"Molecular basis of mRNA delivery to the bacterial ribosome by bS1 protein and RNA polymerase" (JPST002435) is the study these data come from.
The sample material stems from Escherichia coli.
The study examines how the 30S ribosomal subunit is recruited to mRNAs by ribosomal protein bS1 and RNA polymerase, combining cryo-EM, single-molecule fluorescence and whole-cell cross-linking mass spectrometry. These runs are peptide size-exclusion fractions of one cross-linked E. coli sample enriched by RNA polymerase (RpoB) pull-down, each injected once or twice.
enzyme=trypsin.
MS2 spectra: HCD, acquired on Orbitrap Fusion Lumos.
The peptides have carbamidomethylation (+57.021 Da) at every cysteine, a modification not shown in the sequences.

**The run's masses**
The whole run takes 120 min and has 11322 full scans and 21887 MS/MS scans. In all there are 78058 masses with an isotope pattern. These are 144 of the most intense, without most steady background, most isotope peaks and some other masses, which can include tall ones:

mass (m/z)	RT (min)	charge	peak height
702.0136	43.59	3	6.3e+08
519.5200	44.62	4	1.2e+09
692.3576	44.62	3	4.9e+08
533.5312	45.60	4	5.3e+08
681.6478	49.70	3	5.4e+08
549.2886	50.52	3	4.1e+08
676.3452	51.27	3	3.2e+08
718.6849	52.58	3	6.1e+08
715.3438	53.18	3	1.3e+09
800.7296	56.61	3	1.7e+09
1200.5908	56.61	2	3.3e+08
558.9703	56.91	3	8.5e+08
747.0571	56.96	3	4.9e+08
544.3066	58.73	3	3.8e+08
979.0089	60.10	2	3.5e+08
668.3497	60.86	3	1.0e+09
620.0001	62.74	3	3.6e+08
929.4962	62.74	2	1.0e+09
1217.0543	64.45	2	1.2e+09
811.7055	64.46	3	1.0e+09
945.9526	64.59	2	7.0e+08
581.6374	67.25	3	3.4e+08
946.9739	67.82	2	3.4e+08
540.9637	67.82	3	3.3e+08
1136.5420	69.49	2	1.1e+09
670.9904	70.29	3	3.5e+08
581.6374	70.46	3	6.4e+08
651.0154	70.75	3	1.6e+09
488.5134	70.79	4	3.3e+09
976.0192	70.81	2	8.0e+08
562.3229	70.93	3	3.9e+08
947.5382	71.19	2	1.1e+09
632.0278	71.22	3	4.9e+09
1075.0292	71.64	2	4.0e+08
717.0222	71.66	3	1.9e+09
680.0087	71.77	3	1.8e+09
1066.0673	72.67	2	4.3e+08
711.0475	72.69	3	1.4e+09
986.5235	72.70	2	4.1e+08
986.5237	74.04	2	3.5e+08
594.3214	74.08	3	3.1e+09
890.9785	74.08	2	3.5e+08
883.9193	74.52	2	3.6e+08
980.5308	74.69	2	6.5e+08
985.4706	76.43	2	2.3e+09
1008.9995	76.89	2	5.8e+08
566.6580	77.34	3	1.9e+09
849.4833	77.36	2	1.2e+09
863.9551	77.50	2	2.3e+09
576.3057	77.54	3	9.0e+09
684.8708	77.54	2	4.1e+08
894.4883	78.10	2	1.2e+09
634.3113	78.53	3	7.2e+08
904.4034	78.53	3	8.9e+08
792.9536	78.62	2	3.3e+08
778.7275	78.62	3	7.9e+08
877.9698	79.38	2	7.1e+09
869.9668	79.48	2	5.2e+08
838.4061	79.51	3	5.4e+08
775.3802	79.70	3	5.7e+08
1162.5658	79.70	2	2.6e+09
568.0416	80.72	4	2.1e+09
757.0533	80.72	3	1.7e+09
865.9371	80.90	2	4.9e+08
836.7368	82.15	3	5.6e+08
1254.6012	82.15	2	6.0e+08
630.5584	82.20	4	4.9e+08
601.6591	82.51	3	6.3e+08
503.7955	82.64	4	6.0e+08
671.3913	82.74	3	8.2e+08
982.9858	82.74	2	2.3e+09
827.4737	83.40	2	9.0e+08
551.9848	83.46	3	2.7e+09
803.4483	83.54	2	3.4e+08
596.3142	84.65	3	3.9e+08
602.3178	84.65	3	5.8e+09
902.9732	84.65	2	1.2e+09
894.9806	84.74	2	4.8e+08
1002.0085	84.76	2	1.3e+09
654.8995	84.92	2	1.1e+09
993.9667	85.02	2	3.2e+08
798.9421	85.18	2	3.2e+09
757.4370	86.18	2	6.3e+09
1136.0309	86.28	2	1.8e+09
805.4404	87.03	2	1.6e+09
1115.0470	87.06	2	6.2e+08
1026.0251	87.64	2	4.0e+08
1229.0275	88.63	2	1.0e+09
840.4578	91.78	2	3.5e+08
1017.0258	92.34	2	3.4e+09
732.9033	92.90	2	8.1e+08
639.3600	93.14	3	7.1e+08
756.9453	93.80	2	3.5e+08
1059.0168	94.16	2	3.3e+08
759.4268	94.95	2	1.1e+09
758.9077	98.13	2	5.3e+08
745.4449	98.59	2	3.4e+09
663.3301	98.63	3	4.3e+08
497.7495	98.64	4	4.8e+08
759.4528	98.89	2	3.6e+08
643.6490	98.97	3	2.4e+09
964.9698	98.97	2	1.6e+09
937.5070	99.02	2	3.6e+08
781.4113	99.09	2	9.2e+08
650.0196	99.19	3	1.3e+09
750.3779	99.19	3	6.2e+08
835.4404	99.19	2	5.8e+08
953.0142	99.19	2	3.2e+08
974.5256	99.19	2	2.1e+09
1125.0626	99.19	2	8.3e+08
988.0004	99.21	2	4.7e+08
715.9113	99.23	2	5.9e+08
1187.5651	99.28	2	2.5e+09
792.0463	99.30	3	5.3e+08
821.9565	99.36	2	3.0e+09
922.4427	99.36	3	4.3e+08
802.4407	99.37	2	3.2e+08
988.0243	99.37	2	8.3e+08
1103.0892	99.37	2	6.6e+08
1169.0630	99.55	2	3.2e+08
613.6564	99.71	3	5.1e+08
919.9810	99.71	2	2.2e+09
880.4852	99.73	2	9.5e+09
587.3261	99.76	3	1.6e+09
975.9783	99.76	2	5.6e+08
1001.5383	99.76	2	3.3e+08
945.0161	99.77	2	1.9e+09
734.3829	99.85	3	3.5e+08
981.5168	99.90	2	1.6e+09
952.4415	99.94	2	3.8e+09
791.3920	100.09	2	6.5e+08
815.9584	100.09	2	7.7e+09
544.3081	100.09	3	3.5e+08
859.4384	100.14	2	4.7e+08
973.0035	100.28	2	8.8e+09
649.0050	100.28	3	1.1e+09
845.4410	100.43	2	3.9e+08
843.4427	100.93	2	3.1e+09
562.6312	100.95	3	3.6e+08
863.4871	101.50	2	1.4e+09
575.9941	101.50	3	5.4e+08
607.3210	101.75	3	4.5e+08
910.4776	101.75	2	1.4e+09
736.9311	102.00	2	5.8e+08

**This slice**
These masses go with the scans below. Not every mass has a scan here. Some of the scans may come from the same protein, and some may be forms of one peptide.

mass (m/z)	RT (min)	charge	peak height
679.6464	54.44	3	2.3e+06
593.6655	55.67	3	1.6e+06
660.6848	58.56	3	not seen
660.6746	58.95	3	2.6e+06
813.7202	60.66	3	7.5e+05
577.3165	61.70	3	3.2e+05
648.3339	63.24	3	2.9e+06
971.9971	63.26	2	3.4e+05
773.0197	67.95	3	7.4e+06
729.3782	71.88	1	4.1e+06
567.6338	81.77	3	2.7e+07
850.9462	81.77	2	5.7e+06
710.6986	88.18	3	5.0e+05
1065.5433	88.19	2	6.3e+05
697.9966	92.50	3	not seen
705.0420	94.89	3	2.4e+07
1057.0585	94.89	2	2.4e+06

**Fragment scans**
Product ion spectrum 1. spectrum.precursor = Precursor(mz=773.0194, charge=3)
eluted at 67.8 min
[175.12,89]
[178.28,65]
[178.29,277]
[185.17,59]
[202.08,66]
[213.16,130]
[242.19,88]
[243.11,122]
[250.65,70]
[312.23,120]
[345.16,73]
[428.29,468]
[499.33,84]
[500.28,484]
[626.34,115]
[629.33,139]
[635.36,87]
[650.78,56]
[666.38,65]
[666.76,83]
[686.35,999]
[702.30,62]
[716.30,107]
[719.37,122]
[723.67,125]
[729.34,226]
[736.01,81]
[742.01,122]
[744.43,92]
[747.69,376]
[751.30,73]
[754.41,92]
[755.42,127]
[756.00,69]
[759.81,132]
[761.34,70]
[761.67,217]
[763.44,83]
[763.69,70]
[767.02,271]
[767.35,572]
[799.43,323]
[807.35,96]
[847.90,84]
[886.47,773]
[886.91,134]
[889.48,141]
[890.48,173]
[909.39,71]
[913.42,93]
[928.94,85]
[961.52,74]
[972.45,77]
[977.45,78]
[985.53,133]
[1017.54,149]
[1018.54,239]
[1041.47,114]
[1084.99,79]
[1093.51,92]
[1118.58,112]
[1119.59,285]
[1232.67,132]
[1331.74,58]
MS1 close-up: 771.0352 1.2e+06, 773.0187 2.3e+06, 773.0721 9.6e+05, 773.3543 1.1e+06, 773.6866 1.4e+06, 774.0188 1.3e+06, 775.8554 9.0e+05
Proposed peptide: FSGAQMSLTTAFHENFGEGER via the M+1 peak (favoured)
Source protein: DNA helicase IV (helD, P15038), if the peptide is right
Assigned peaks:
175.12: y1
847.90: y15^2
913.42: y16^2
977.45: y17^2
1041.47: y19^2
1084.99: y20^2
723.67: y20^3
345.16: b4-H2O
767.02: parent-NH3^3
767.35: parent-NH3^3 isotope

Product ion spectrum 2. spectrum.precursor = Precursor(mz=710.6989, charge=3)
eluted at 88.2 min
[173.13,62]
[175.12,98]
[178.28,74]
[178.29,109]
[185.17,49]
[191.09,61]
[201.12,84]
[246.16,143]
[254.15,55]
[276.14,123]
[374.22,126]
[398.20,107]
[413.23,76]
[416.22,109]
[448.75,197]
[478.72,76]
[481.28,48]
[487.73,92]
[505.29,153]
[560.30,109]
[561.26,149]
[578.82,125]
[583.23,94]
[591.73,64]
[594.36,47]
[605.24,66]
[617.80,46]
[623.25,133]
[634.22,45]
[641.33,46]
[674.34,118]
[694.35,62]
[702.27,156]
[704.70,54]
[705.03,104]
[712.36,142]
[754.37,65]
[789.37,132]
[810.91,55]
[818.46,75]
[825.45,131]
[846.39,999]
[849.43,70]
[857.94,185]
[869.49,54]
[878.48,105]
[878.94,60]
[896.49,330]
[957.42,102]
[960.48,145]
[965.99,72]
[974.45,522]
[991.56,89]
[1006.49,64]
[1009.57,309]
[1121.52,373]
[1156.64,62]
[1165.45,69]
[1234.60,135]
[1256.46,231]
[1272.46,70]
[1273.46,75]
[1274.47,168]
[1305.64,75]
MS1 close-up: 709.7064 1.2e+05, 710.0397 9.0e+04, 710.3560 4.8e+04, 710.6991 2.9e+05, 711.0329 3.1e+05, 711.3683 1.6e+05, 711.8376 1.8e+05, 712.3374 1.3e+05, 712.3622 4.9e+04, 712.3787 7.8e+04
Proposed peptide: LSAGSPGAALALFQGDNWQAR (secure)
Source protein: DNA polymerase III subunit delta' (holB, P28631)
Assigned peaks:
175.12: y1
246.16: y2
374.22: y3
560.30: y4
674.34: y5
789.37: y6
846.39: y7
974.45: y8
487.73: y8^2
1121.52: y9
561.26: y9^2
1234.60: y10
617.80: y10^2
1305.64: y11
857.94: y16^2
201.12: b2
416.22: b5
641.33: b8
712.36: b9
825.45: b10
896.49: b11
1009.57: b12
1156.64: b13
957.42: y8-NH3
478.72: y8-H2O^2
849.43: y16-NH3^2
254.15: b3-H2O
398.20: b5-H2O
694.35: b9-H2O
878.48: b11-H2O
991.56: b12-H2O
173.13: a2
704.70: parent-H2O^3
705.03: parent-NH3^3
276.14: internal FQ
481.28: internal PGAALA

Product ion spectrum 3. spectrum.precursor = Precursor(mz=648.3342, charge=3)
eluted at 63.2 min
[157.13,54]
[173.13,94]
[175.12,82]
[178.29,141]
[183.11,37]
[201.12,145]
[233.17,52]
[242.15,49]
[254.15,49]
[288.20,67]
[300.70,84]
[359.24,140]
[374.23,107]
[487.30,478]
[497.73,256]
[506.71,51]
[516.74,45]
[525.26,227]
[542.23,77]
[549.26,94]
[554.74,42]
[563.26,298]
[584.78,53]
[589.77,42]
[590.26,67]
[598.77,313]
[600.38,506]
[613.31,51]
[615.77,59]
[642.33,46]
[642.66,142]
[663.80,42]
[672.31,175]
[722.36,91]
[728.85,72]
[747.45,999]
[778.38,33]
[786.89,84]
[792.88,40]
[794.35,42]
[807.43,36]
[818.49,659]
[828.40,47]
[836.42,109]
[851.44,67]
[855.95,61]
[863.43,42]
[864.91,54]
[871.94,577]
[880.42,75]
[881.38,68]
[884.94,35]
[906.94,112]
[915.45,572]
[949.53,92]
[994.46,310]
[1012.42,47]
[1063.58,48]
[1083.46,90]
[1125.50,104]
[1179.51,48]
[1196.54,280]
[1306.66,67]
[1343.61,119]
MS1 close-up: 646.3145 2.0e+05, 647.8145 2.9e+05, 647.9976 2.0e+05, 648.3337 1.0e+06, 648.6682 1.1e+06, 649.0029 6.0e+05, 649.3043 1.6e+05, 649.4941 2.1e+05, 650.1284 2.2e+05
Proposed peptide: ISAVEHDQNMAFIQALR (secure)
Source protein: T-protein (tyrA, P07023)
Assigned peaks:
175.12: y1
288.20: y2
359.24: y3
487.30: y4
600.38: y5
300.70: y5^2
747.45: y6
374.23: y6^2
818.49: y7
949.53: y8
1063.58: y9
1306.66: y11
722.36: y12^2
786.89: y13^2
836.42: y14^2
871.94: y15^2
915.45: y16^2
201.12: b2
880.42: b8
994.46: b9
497.73: b9^2
1125.50: b10
563.26: b10^2
1196.54: b11
598.77: b11^2
1343.61: b12
672.31: b12^2
728.85: b13^2
792.88: b14^2
828.40: b15^2
884.94: b16^2
778.38: y13-NH3^2
863.43: y15-NH3^2
906.94: y16-NH3^2
183.11: b2-H2O
254.15: b3-H2O
554.74: b10-NH3^2
1179.51: b11-NH3
589.77: b11-H2O^2
590.26: b11-NH3^2
663.80: b12-NH3^2
173.13: a2
642.33: parent-H2O^3
642.66: parent-NH3^3
242.15: internal IQ

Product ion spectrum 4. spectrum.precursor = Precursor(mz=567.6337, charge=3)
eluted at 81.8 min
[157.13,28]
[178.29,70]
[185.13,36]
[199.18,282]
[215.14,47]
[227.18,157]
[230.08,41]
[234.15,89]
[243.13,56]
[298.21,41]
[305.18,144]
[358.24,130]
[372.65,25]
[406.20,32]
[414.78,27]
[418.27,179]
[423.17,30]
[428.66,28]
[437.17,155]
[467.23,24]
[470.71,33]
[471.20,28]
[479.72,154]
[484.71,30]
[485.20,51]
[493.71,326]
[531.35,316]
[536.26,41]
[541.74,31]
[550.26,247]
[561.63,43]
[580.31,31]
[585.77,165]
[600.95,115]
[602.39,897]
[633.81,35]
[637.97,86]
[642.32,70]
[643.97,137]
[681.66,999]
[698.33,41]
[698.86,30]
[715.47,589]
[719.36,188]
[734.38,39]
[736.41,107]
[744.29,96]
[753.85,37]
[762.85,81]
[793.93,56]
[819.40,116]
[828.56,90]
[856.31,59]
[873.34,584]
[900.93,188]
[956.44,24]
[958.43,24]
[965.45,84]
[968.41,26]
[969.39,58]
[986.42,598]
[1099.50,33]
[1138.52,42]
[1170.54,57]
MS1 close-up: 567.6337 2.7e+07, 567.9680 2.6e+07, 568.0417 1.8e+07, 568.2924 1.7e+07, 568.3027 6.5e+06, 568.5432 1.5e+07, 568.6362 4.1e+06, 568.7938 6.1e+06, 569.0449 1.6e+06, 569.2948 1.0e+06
Proposed peptide: NDGRDADELLAILASK (secure)
Source protein: Trehalose-6-phosphate hydrolase (treC, P28904)
Assigned peaks:
234.15: y2
305.18: y3
418.27: y4
531.35: y5
602.39: y6
715.47: y7
358.24: y7^2
828.56: y8
414.78: y8^2
736.41: y14^2
793.93: y15^2
230.08: b2
744.29: b7
372.65: b7^2
873.34: b8
437.17: b8^2
986.42: b9
493.71: b9^2
1099.50: b10
550.26: b10^2
1170.54: b11
585.77: b11^2
642.32: b12^2
698.86: b13^2
734.38: b14^2
856.31: b8-NH3
428.66: b8-NH3^2
968.41: b9-H2O
969.39: b9-NH3
484.71: b9-H2O^2
485.20: b9-NH3^2
541.74: b10-NH3^2
958.43: a9
561.63: parent-H2O^3
157.13: internal LA-CO
185.13: internal LA
199.18: internal LL-CO
215.14: internal EL-CO
227.18: internal LL
243.13: internal EL
298.21: internal LLA

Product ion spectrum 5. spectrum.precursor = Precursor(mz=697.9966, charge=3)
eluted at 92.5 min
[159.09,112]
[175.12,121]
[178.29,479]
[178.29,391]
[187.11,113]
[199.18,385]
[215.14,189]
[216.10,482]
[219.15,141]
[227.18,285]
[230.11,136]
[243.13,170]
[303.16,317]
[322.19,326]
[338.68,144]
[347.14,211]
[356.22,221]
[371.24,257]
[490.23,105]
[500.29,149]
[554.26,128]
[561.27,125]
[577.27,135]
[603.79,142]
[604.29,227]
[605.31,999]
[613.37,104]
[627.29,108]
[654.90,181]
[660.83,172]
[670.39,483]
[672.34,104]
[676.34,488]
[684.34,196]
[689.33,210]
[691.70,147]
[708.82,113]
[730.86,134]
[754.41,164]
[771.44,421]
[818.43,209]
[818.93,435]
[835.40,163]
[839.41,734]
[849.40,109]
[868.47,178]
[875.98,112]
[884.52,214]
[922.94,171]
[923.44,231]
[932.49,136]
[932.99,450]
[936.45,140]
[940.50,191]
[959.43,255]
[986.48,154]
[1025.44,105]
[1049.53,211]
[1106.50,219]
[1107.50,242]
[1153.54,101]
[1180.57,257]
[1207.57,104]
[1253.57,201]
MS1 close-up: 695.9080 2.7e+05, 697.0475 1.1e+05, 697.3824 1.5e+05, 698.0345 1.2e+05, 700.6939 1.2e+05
Proposed peptide: ISQSVDDVDFFYAPADFR (probable)
Source protein: CDP-diacylglycerol--serine O-phosphatidyltransferase PssA (pssA, P23830)
Assigned peaks:
175.12: y1
322.19: y2
605.31: y5
303.16: y5^2
676.34: y6
338.68: y6^2
839.41: y7
986.48: y8
959.43: b9
1106.50: b10
1253.57: b11
Probably mixed in: TQTYNADAIEVLTGLEPVR (3+, m/z 697.37): b2 230.11, y3 371.24, y4 500.29, y5 613.37, y6 670.39, y7 771.44, y8 884.52, b10 1107.50

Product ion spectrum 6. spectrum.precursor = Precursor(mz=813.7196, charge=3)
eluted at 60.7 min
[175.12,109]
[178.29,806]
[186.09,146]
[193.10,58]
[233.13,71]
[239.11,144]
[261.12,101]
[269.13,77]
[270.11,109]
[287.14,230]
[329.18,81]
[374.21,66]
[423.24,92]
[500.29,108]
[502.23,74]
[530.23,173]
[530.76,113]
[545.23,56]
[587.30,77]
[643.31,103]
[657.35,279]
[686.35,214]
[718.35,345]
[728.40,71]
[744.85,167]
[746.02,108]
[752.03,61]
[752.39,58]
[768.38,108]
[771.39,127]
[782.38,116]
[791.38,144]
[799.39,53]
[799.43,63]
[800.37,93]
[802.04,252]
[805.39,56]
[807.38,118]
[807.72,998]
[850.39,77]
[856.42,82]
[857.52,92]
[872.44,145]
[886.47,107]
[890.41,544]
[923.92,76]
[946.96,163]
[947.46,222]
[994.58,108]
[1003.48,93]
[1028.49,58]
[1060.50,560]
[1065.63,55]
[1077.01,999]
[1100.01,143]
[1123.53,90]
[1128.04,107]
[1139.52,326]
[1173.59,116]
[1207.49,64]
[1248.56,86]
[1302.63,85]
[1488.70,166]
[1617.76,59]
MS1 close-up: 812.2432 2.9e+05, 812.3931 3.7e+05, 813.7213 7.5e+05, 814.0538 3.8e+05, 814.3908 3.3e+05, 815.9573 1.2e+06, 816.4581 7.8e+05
Proposed peptide: QGTPYIYQGEEIGMTNPHFTR (secure)
Source protein: Trehalose-6-phosphate hydrolase (treC, P28904)
Assigned peaks:
175.12: y1
423.24: y3
657.35: y5
329.18: y5^2
771.39: y6
872.44: y7
1003.48: y8
1060.50: y9
530.76: y9^2
1173.59: y10
587.30: y10^2
1302.63: y11
1488.70: y13
744.85: y13^2
890.41: y15^2
946.96: y16^2
1028.49: y17^2
1077.01: y18^2
718.35: y18^3
752.03: y19^3
186.09: b2
287.14: b3
800.37: y14-NH3^2
269.13: b3-H2O
270.11: b3-NH3
530.23: b5-NH3
643.31: b6-NH3
805.39: b7-H2O
1248.56: b11-H2O
807.72: parent-H2O^3
233.13: internal PY-CO
261.12: internal PY
374.21: internal PYI
947.46: y16^2 isotope

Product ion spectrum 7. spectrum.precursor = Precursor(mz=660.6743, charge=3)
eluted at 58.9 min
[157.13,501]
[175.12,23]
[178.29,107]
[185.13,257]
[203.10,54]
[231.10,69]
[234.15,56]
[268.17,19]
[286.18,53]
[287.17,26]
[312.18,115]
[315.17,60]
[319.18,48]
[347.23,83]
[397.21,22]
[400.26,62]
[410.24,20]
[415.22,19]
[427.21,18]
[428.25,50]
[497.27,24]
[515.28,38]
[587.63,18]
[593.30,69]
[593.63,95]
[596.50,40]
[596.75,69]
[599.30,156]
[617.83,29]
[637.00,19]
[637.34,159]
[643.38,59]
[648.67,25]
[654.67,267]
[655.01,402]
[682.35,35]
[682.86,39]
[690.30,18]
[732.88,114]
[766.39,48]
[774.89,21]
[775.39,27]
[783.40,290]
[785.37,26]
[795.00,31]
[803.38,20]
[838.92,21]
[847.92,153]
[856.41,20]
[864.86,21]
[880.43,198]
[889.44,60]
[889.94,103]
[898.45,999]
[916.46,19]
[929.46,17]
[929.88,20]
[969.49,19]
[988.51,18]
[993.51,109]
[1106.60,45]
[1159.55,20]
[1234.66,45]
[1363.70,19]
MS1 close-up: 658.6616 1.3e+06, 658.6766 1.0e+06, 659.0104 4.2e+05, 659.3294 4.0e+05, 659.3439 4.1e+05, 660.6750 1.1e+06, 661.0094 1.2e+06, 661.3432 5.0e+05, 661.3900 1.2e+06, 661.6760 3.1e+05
Proposed peptide: AITETTEQLINEPLDHR (secure)
Source protein: Siroheme synthase (cysG, P0AEA9)
Assigned peaks:
175.12: y1
312.18: y2
427.21: y3
637.34: y5
319.18: y5^2
766.39: y6
880.43: y7
993.51: y8
1106.60: y9
1234.66: y10
617.83: y10^2
1363.70: y11
682.35: y11^2
732.88: y12^2
783.40: y13^2
847.92: y14^2
898.45: y15^2
637.00: y16^3
185.13: b2
286.18: b3
415.22: b4
774.89: y13-NH3^2
838.92: y14-H2O^2
889.44: y15-H2O^2
889.94: y15-NH3^2
268.17: b3-H2O
397.21: b4-H2O
599.30: b6-H2O
856.41: b8-H2O
969.49: b9-H2O
157.13: a2
654.67: parent-H2O^3
655.01: parent-NH3^3
203.10: internal TT
231.10: internal TE
682.86: y11^2 isotope
775.39: y13-NH3^2 isotope

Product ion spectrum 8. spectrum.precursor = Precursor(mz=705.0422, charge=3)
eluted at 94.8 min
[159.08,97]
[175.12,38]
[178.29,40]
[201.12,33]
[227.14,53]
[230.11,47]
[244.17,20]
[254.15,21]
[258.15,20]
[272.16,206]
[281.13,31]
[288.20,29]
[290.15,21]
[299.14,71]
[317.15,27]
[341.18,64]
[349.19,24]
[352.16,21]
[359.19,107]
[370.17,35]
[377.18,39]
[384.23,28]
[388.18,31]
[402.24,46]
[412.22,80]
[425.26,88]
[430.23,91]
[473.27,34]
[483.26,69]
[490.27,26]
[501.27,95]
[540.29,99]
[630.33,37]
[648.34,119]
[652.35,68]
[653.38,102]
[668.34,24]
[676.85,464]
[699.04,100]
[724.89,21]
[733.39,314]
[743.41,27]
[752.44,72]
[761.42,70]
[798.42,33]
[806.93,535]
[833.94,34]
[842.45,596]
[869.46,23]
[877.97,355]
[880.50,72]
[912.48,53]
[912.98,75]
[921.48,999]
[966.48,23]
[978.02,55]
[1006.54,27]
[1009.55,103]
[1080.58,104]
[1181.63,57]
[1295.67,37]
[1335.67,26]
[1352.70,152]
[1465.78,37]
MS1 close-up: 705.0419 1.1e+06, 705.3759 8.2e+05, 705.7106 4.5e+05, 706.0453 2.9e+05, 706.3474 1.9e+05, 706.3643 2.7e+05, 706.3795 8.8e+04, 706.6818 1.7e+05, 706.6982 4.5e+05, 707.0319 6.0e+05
Proposed peptide: TGISAAFLGNTAEQVIDHLR (secure)
Source protein: Universal stress protein E (uspE, P0AAC2)
Assigned peaks:
175.12: y1
288.20: y2
425.26: y3
540.29: y4
653.38: y5
752.44: y6
880.50: y7
1009.55: y8
1080.58: y9
1181.63: y10
1295.67: y11
1352.70: y12
676.85: y12^2
1465.78: y13
733.39: y13^2
806.93: y14^2
842.45: y15^2
877.97: y16^2
921.48: y17^2
978.02: y18^2
652.35: y18^3
1006.54: y19^2
159.08: b2
272.16: b3
359.19: b4
430.23: b5
501.27: b6
648.34: b7
761.42: b8
1335.67: y12-NH3
668.34: y12-NH3^2
724.89: y13-NH3^2
798.42: y14-NH3^2
833.94: y15-NH3^2
869.46: y16-NH3^2
912.48: y17-H2O^2
912.98: y17-NH3^2
254.15: b3-H2O
341.18: b4-H2O
412.22: b5-H2O
483.26: b6-H2O
630.33: b7-H2O
743.41: b8-H2O
244.17: a3
402.24: a5
473.27: a6
699.04: parent-H2O^3
201.12: internal IS
230.11: internal SAA
258.15: internal GIS
290.15: internal AAF
377.18: internal SAAF

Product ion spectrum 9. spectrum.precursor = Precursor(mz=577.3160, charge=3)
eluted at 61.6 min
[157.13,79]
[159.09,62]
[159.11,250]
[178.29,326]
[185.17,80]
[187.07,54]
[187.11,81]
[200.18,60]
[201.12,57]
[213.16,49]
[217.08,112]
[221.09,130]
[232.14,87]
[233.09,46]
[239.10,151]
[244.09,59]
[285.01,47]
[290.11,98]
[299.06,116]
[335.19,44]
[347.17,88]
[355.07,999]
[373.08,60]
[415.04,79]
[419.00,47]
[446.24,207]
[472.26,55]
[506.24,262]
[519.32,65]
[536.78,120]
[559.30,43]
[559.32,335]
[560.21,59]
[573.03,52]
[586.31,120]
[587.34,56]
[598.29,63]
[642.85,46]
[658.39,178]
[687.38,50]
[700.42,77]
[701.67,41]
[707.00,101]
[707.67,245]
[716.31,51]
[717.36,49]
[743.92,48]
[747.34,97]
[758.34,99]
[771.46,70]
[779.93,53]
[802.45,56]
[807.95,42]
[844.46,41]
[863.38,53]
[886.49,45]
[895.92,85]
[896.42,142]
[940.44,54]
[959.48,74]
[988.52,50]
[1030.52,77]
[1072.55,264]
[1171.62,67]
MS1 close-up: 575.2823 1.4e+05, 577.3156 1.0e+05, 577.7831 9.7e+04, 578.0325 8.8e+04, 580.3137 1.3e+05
Proposed peptide: RLIM[Oxidation]GLADGEVLVDGR (secure)
Source protein: 3-hydroxydecanoyl-[acyl-carrier-protein] dehydratase (fabA, P0A6Q4)
Assigned peaks:
232.14: y2
347.17: y3
446.24: y4
559.32: y5
658.39: y6
844.46: y8
959.48: y9
1030.52: y10
587.34: b5
700.42: b6
771.46: b7
886.49: b8
472.26: b9^2
1072.55: b10
536.78: b10^2
1171.62: b11
586.31: b11^2
642.85: b12^2
244.09: internal ADG

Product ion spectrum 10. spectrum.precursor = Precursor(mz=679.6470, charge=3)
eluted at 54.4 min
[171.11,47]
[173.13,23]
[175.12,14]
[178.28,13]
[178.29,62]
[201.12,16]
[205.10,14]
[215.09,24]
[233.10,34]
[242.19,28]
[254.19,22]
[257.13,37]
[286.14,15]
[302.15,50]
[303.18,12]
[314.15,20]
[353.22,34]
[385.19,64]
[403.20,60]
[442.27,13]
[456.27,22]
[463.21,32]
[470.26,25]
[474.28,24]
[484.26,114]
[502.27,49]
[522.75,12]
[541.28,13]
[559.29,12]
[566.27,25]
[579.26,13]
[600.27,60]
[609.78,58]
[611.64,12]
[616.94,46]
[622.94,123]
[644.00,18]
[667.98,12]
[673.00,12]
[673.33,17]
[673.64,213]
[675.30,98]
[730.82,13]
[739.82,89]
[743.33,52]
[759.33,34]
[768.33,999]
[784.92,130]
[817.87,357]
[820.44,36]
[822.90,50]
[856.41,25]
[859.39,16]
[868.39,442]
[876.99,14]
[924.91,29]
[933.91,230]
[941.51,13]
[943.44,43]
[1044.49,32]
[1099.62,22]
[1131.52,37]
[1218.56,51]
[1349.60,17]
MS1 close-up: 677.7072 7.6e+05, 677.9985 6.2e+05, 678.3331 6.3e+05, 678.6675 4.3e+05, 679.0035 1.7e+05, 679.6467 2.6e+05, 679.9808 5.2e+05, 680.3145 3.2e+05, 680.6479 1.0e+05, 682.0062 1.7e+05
Proposed peptide: GLMTVGEMSSTSLE[Methyl]HCQR (probable)
Source protein: Trehalose-6-phosphate hydrolase (treC, P28904)
Assigned peaks:
175.12: y1
303.18: y2
463.21: y3
600.27: y4
743.33: y5
856.41: y6
943.44: y7
1044.49: y8
522.75: y8^2
1131.52: y9
566.27: y9^2
1218.56: y10
609.78: y10^2
1349.60: y11
675.30: y11^2
739.82: y12^2
768.33: y13^2
817.87: y14^2
868.39: y15^2
579.26: y15^3
933.91: y16^2
622.94: y16^3
171.11: b2
302.15: b3
403.20: b4
502.27: b5
559.29: b6
730.82: y12-H2O^2
759.33: y13-H2O^2
859.39: y15-H2O^2
924.91: y16-H2O^2
385.19: b4-H2O
484.26: b5-H2O
541.28: b6-H2O
474.28: a5
673.64: parent-H2O^3
173.13: internal TV-CO
201.12: internal TV
205.10: internal MT-CO
215.09: internal MT-H2O
233.10: internal MT
286.14: internal VGE

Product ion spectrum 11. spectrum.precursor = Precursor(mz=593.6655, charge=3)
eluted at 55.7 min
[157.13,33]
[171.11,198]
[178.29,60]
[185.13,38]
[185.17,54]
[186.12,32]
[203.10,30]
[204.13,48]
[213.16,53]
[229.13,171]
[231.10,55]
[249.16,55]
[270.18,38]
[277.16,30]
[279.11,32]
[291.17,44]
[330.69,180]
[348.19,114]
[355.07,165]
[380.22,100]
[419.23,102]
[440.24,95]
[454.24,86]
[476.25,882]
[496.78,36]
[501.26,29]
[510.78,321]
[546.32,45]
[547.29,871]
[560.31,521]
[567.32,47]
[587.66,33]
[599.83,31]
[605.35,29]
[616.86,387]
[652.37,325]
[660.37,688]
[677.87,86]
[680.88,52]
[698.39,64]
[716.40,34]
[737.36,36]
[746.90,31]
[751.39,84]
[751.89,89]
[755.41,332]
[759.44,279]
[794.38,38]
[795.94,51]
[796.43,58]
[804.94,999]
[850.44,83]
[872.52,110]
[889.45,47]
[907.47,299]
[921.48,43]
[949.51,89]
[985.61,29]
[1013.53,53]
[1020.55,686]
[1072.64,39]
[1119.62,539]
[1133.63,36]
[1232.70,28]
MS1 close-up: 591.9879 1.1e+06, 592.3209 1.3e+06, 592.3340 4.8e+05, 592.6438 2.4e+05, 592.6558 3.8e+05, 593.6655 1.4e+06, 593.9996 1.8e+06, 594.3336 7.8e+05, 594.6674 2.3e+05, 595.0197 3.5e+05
Proposed peptide: AVVNGEHSLLVLAGAGSGK (secure)
Source protein: DNA helicase IV (helD, P15038)
Assigned peaks:
204.13: y2
291.17: y3
348.19: y4
419.23: y5
476.25: y6
547.29: y7
660.37: y8
330.69: y8^2
759.44: y9
380.22: y9^2
872.52: y10
985.61: y11
1072.64: y12
605.35: y13^2
698.39: y15^2
755.41: y16^2
804.94: y17^2
171.11: b2
270.18: b3
794.38: b8
907.47: b9
454.24: b9^2
1020.55: b10
510.78: b10^2
1119.62: b11
560.31: b11^2
1232.70: b12
616.86: b12^2
652.37: b13^2
680.88: b14^2
716.40: b15^2
186.12: y2-H2O
746.90: y16-NH3^2
795.94: y17-H2O^2
796.43: y17-NH3^2
889.45: b9-H2O
587.66: parent-H2O^3
157.13: internal LA-CO
185.13: internal LA
185.17: internal LV-CO
213.16: internal LV

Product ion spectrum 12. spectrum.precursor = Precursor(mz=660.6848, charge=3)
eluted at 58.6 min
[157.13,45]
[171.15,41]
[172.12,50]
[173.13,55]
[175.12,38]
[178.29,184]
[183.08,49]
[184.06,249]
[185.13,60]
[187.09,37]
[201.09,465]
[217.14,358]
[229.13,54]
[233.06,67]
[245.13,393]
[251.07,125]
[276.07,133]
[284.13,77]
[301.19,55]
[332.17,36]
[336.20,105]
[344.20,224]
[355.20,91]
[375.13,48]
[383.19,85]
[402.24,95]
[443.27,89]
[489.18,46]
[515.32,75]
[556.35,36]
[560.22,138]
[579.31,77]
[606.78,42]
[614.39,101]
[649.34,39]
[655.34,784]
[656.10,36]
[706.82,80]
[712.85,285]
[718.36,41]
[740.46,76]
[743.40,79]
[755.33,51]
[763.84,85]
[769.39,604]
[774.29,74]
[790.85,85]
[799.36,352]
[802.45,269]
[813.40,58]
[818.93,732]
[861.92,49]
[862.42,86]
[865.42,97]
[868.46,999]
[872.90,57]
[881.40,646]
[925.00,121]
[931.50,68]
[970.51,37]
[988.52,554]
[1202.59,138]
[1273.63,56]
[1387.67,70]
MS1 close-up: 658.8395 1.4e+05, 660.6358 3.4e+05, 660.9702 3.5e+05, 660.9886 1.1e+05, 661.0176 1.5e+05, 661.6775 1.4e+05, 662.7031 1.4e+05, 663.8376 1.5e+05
Proposed peptide: MLVVIDPNQDDQPALRR (secure)
Source protein: Universal stress protein E (uspE, P0AAC2)
Assigned peaks:
175.12: y1
740.46: y6
970.51: y8
655.34: y11^2
712.85: y12^2
769.39: y13^2
818.93: y14^2
868.46: y15^2
579.31: y15^3
925.00: y16^2
245.13: b2
344.20: b3
443.27: b4
556.35: b5
217.14: a2
157.13: internal AL-CO
185.13: internal AL

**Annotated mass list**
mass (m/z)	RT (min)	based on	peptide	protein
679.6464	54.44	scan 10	GLMTVGEMSSTSLE[Methyl]HCQR	treC
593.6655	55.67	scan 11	AVVNGEHSLLVLAGAGSGK	helD
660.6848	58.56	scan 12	MLVVIDPNQDDQPALRR	uspE
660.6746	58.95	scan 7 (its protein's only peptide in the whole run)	AITETTEQLINEPLDHR	cysG (rests on one peptide)
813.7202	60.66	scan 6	QGTPYIYQGEEIGMTNPHFTR	treC
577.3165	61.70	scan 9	RLIM[Oxidation]GLADGEVLVDGR	fabA
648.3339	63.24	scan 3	ISAVEHDQNMAFIQALR	tyrA
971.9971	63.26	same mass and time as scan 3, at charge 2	ISAVEHDQNMAFIQALR	tyrA
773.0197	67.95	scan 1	FSGAQMSLTTAFHENFGEGER via the M+1 peak (uncertain)	helD, if the peptide is right
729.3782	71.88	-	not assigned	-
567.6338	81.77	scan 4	NDGRDADELLAILASK	treC
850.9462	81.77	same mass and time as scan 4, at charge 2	NDGRDADELLAILASK	treC
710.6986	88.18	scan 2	LSAGSPGAALALFQGDNWQAR	holB
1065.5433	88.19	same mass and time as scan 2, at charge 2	LSAGSPGAALALFQGDNWQAR	holB
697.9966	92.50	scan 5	ISQSVDDVDFFYAPADFR	pssA
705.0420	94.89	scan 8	TGISAAFLGNTAEQVIDHLR	uspE
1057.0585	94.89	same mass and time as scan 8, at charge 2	TGISAAFLGNTAEQVIDHLR	uspE

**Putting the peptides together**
- Scans 4, 6 and 10: 3 peptides of Trehalose-6-phosphate hydrolase (treC, P28904). These scans cover residues 245-262, 355-375 and 393-408 of its 551 residues.
- Scans 8 and 12: 2 peptides of Universal stress protein E (uspE, P0AAC2). These scans cover residues 7-23 and 274-293 of its 316 residues.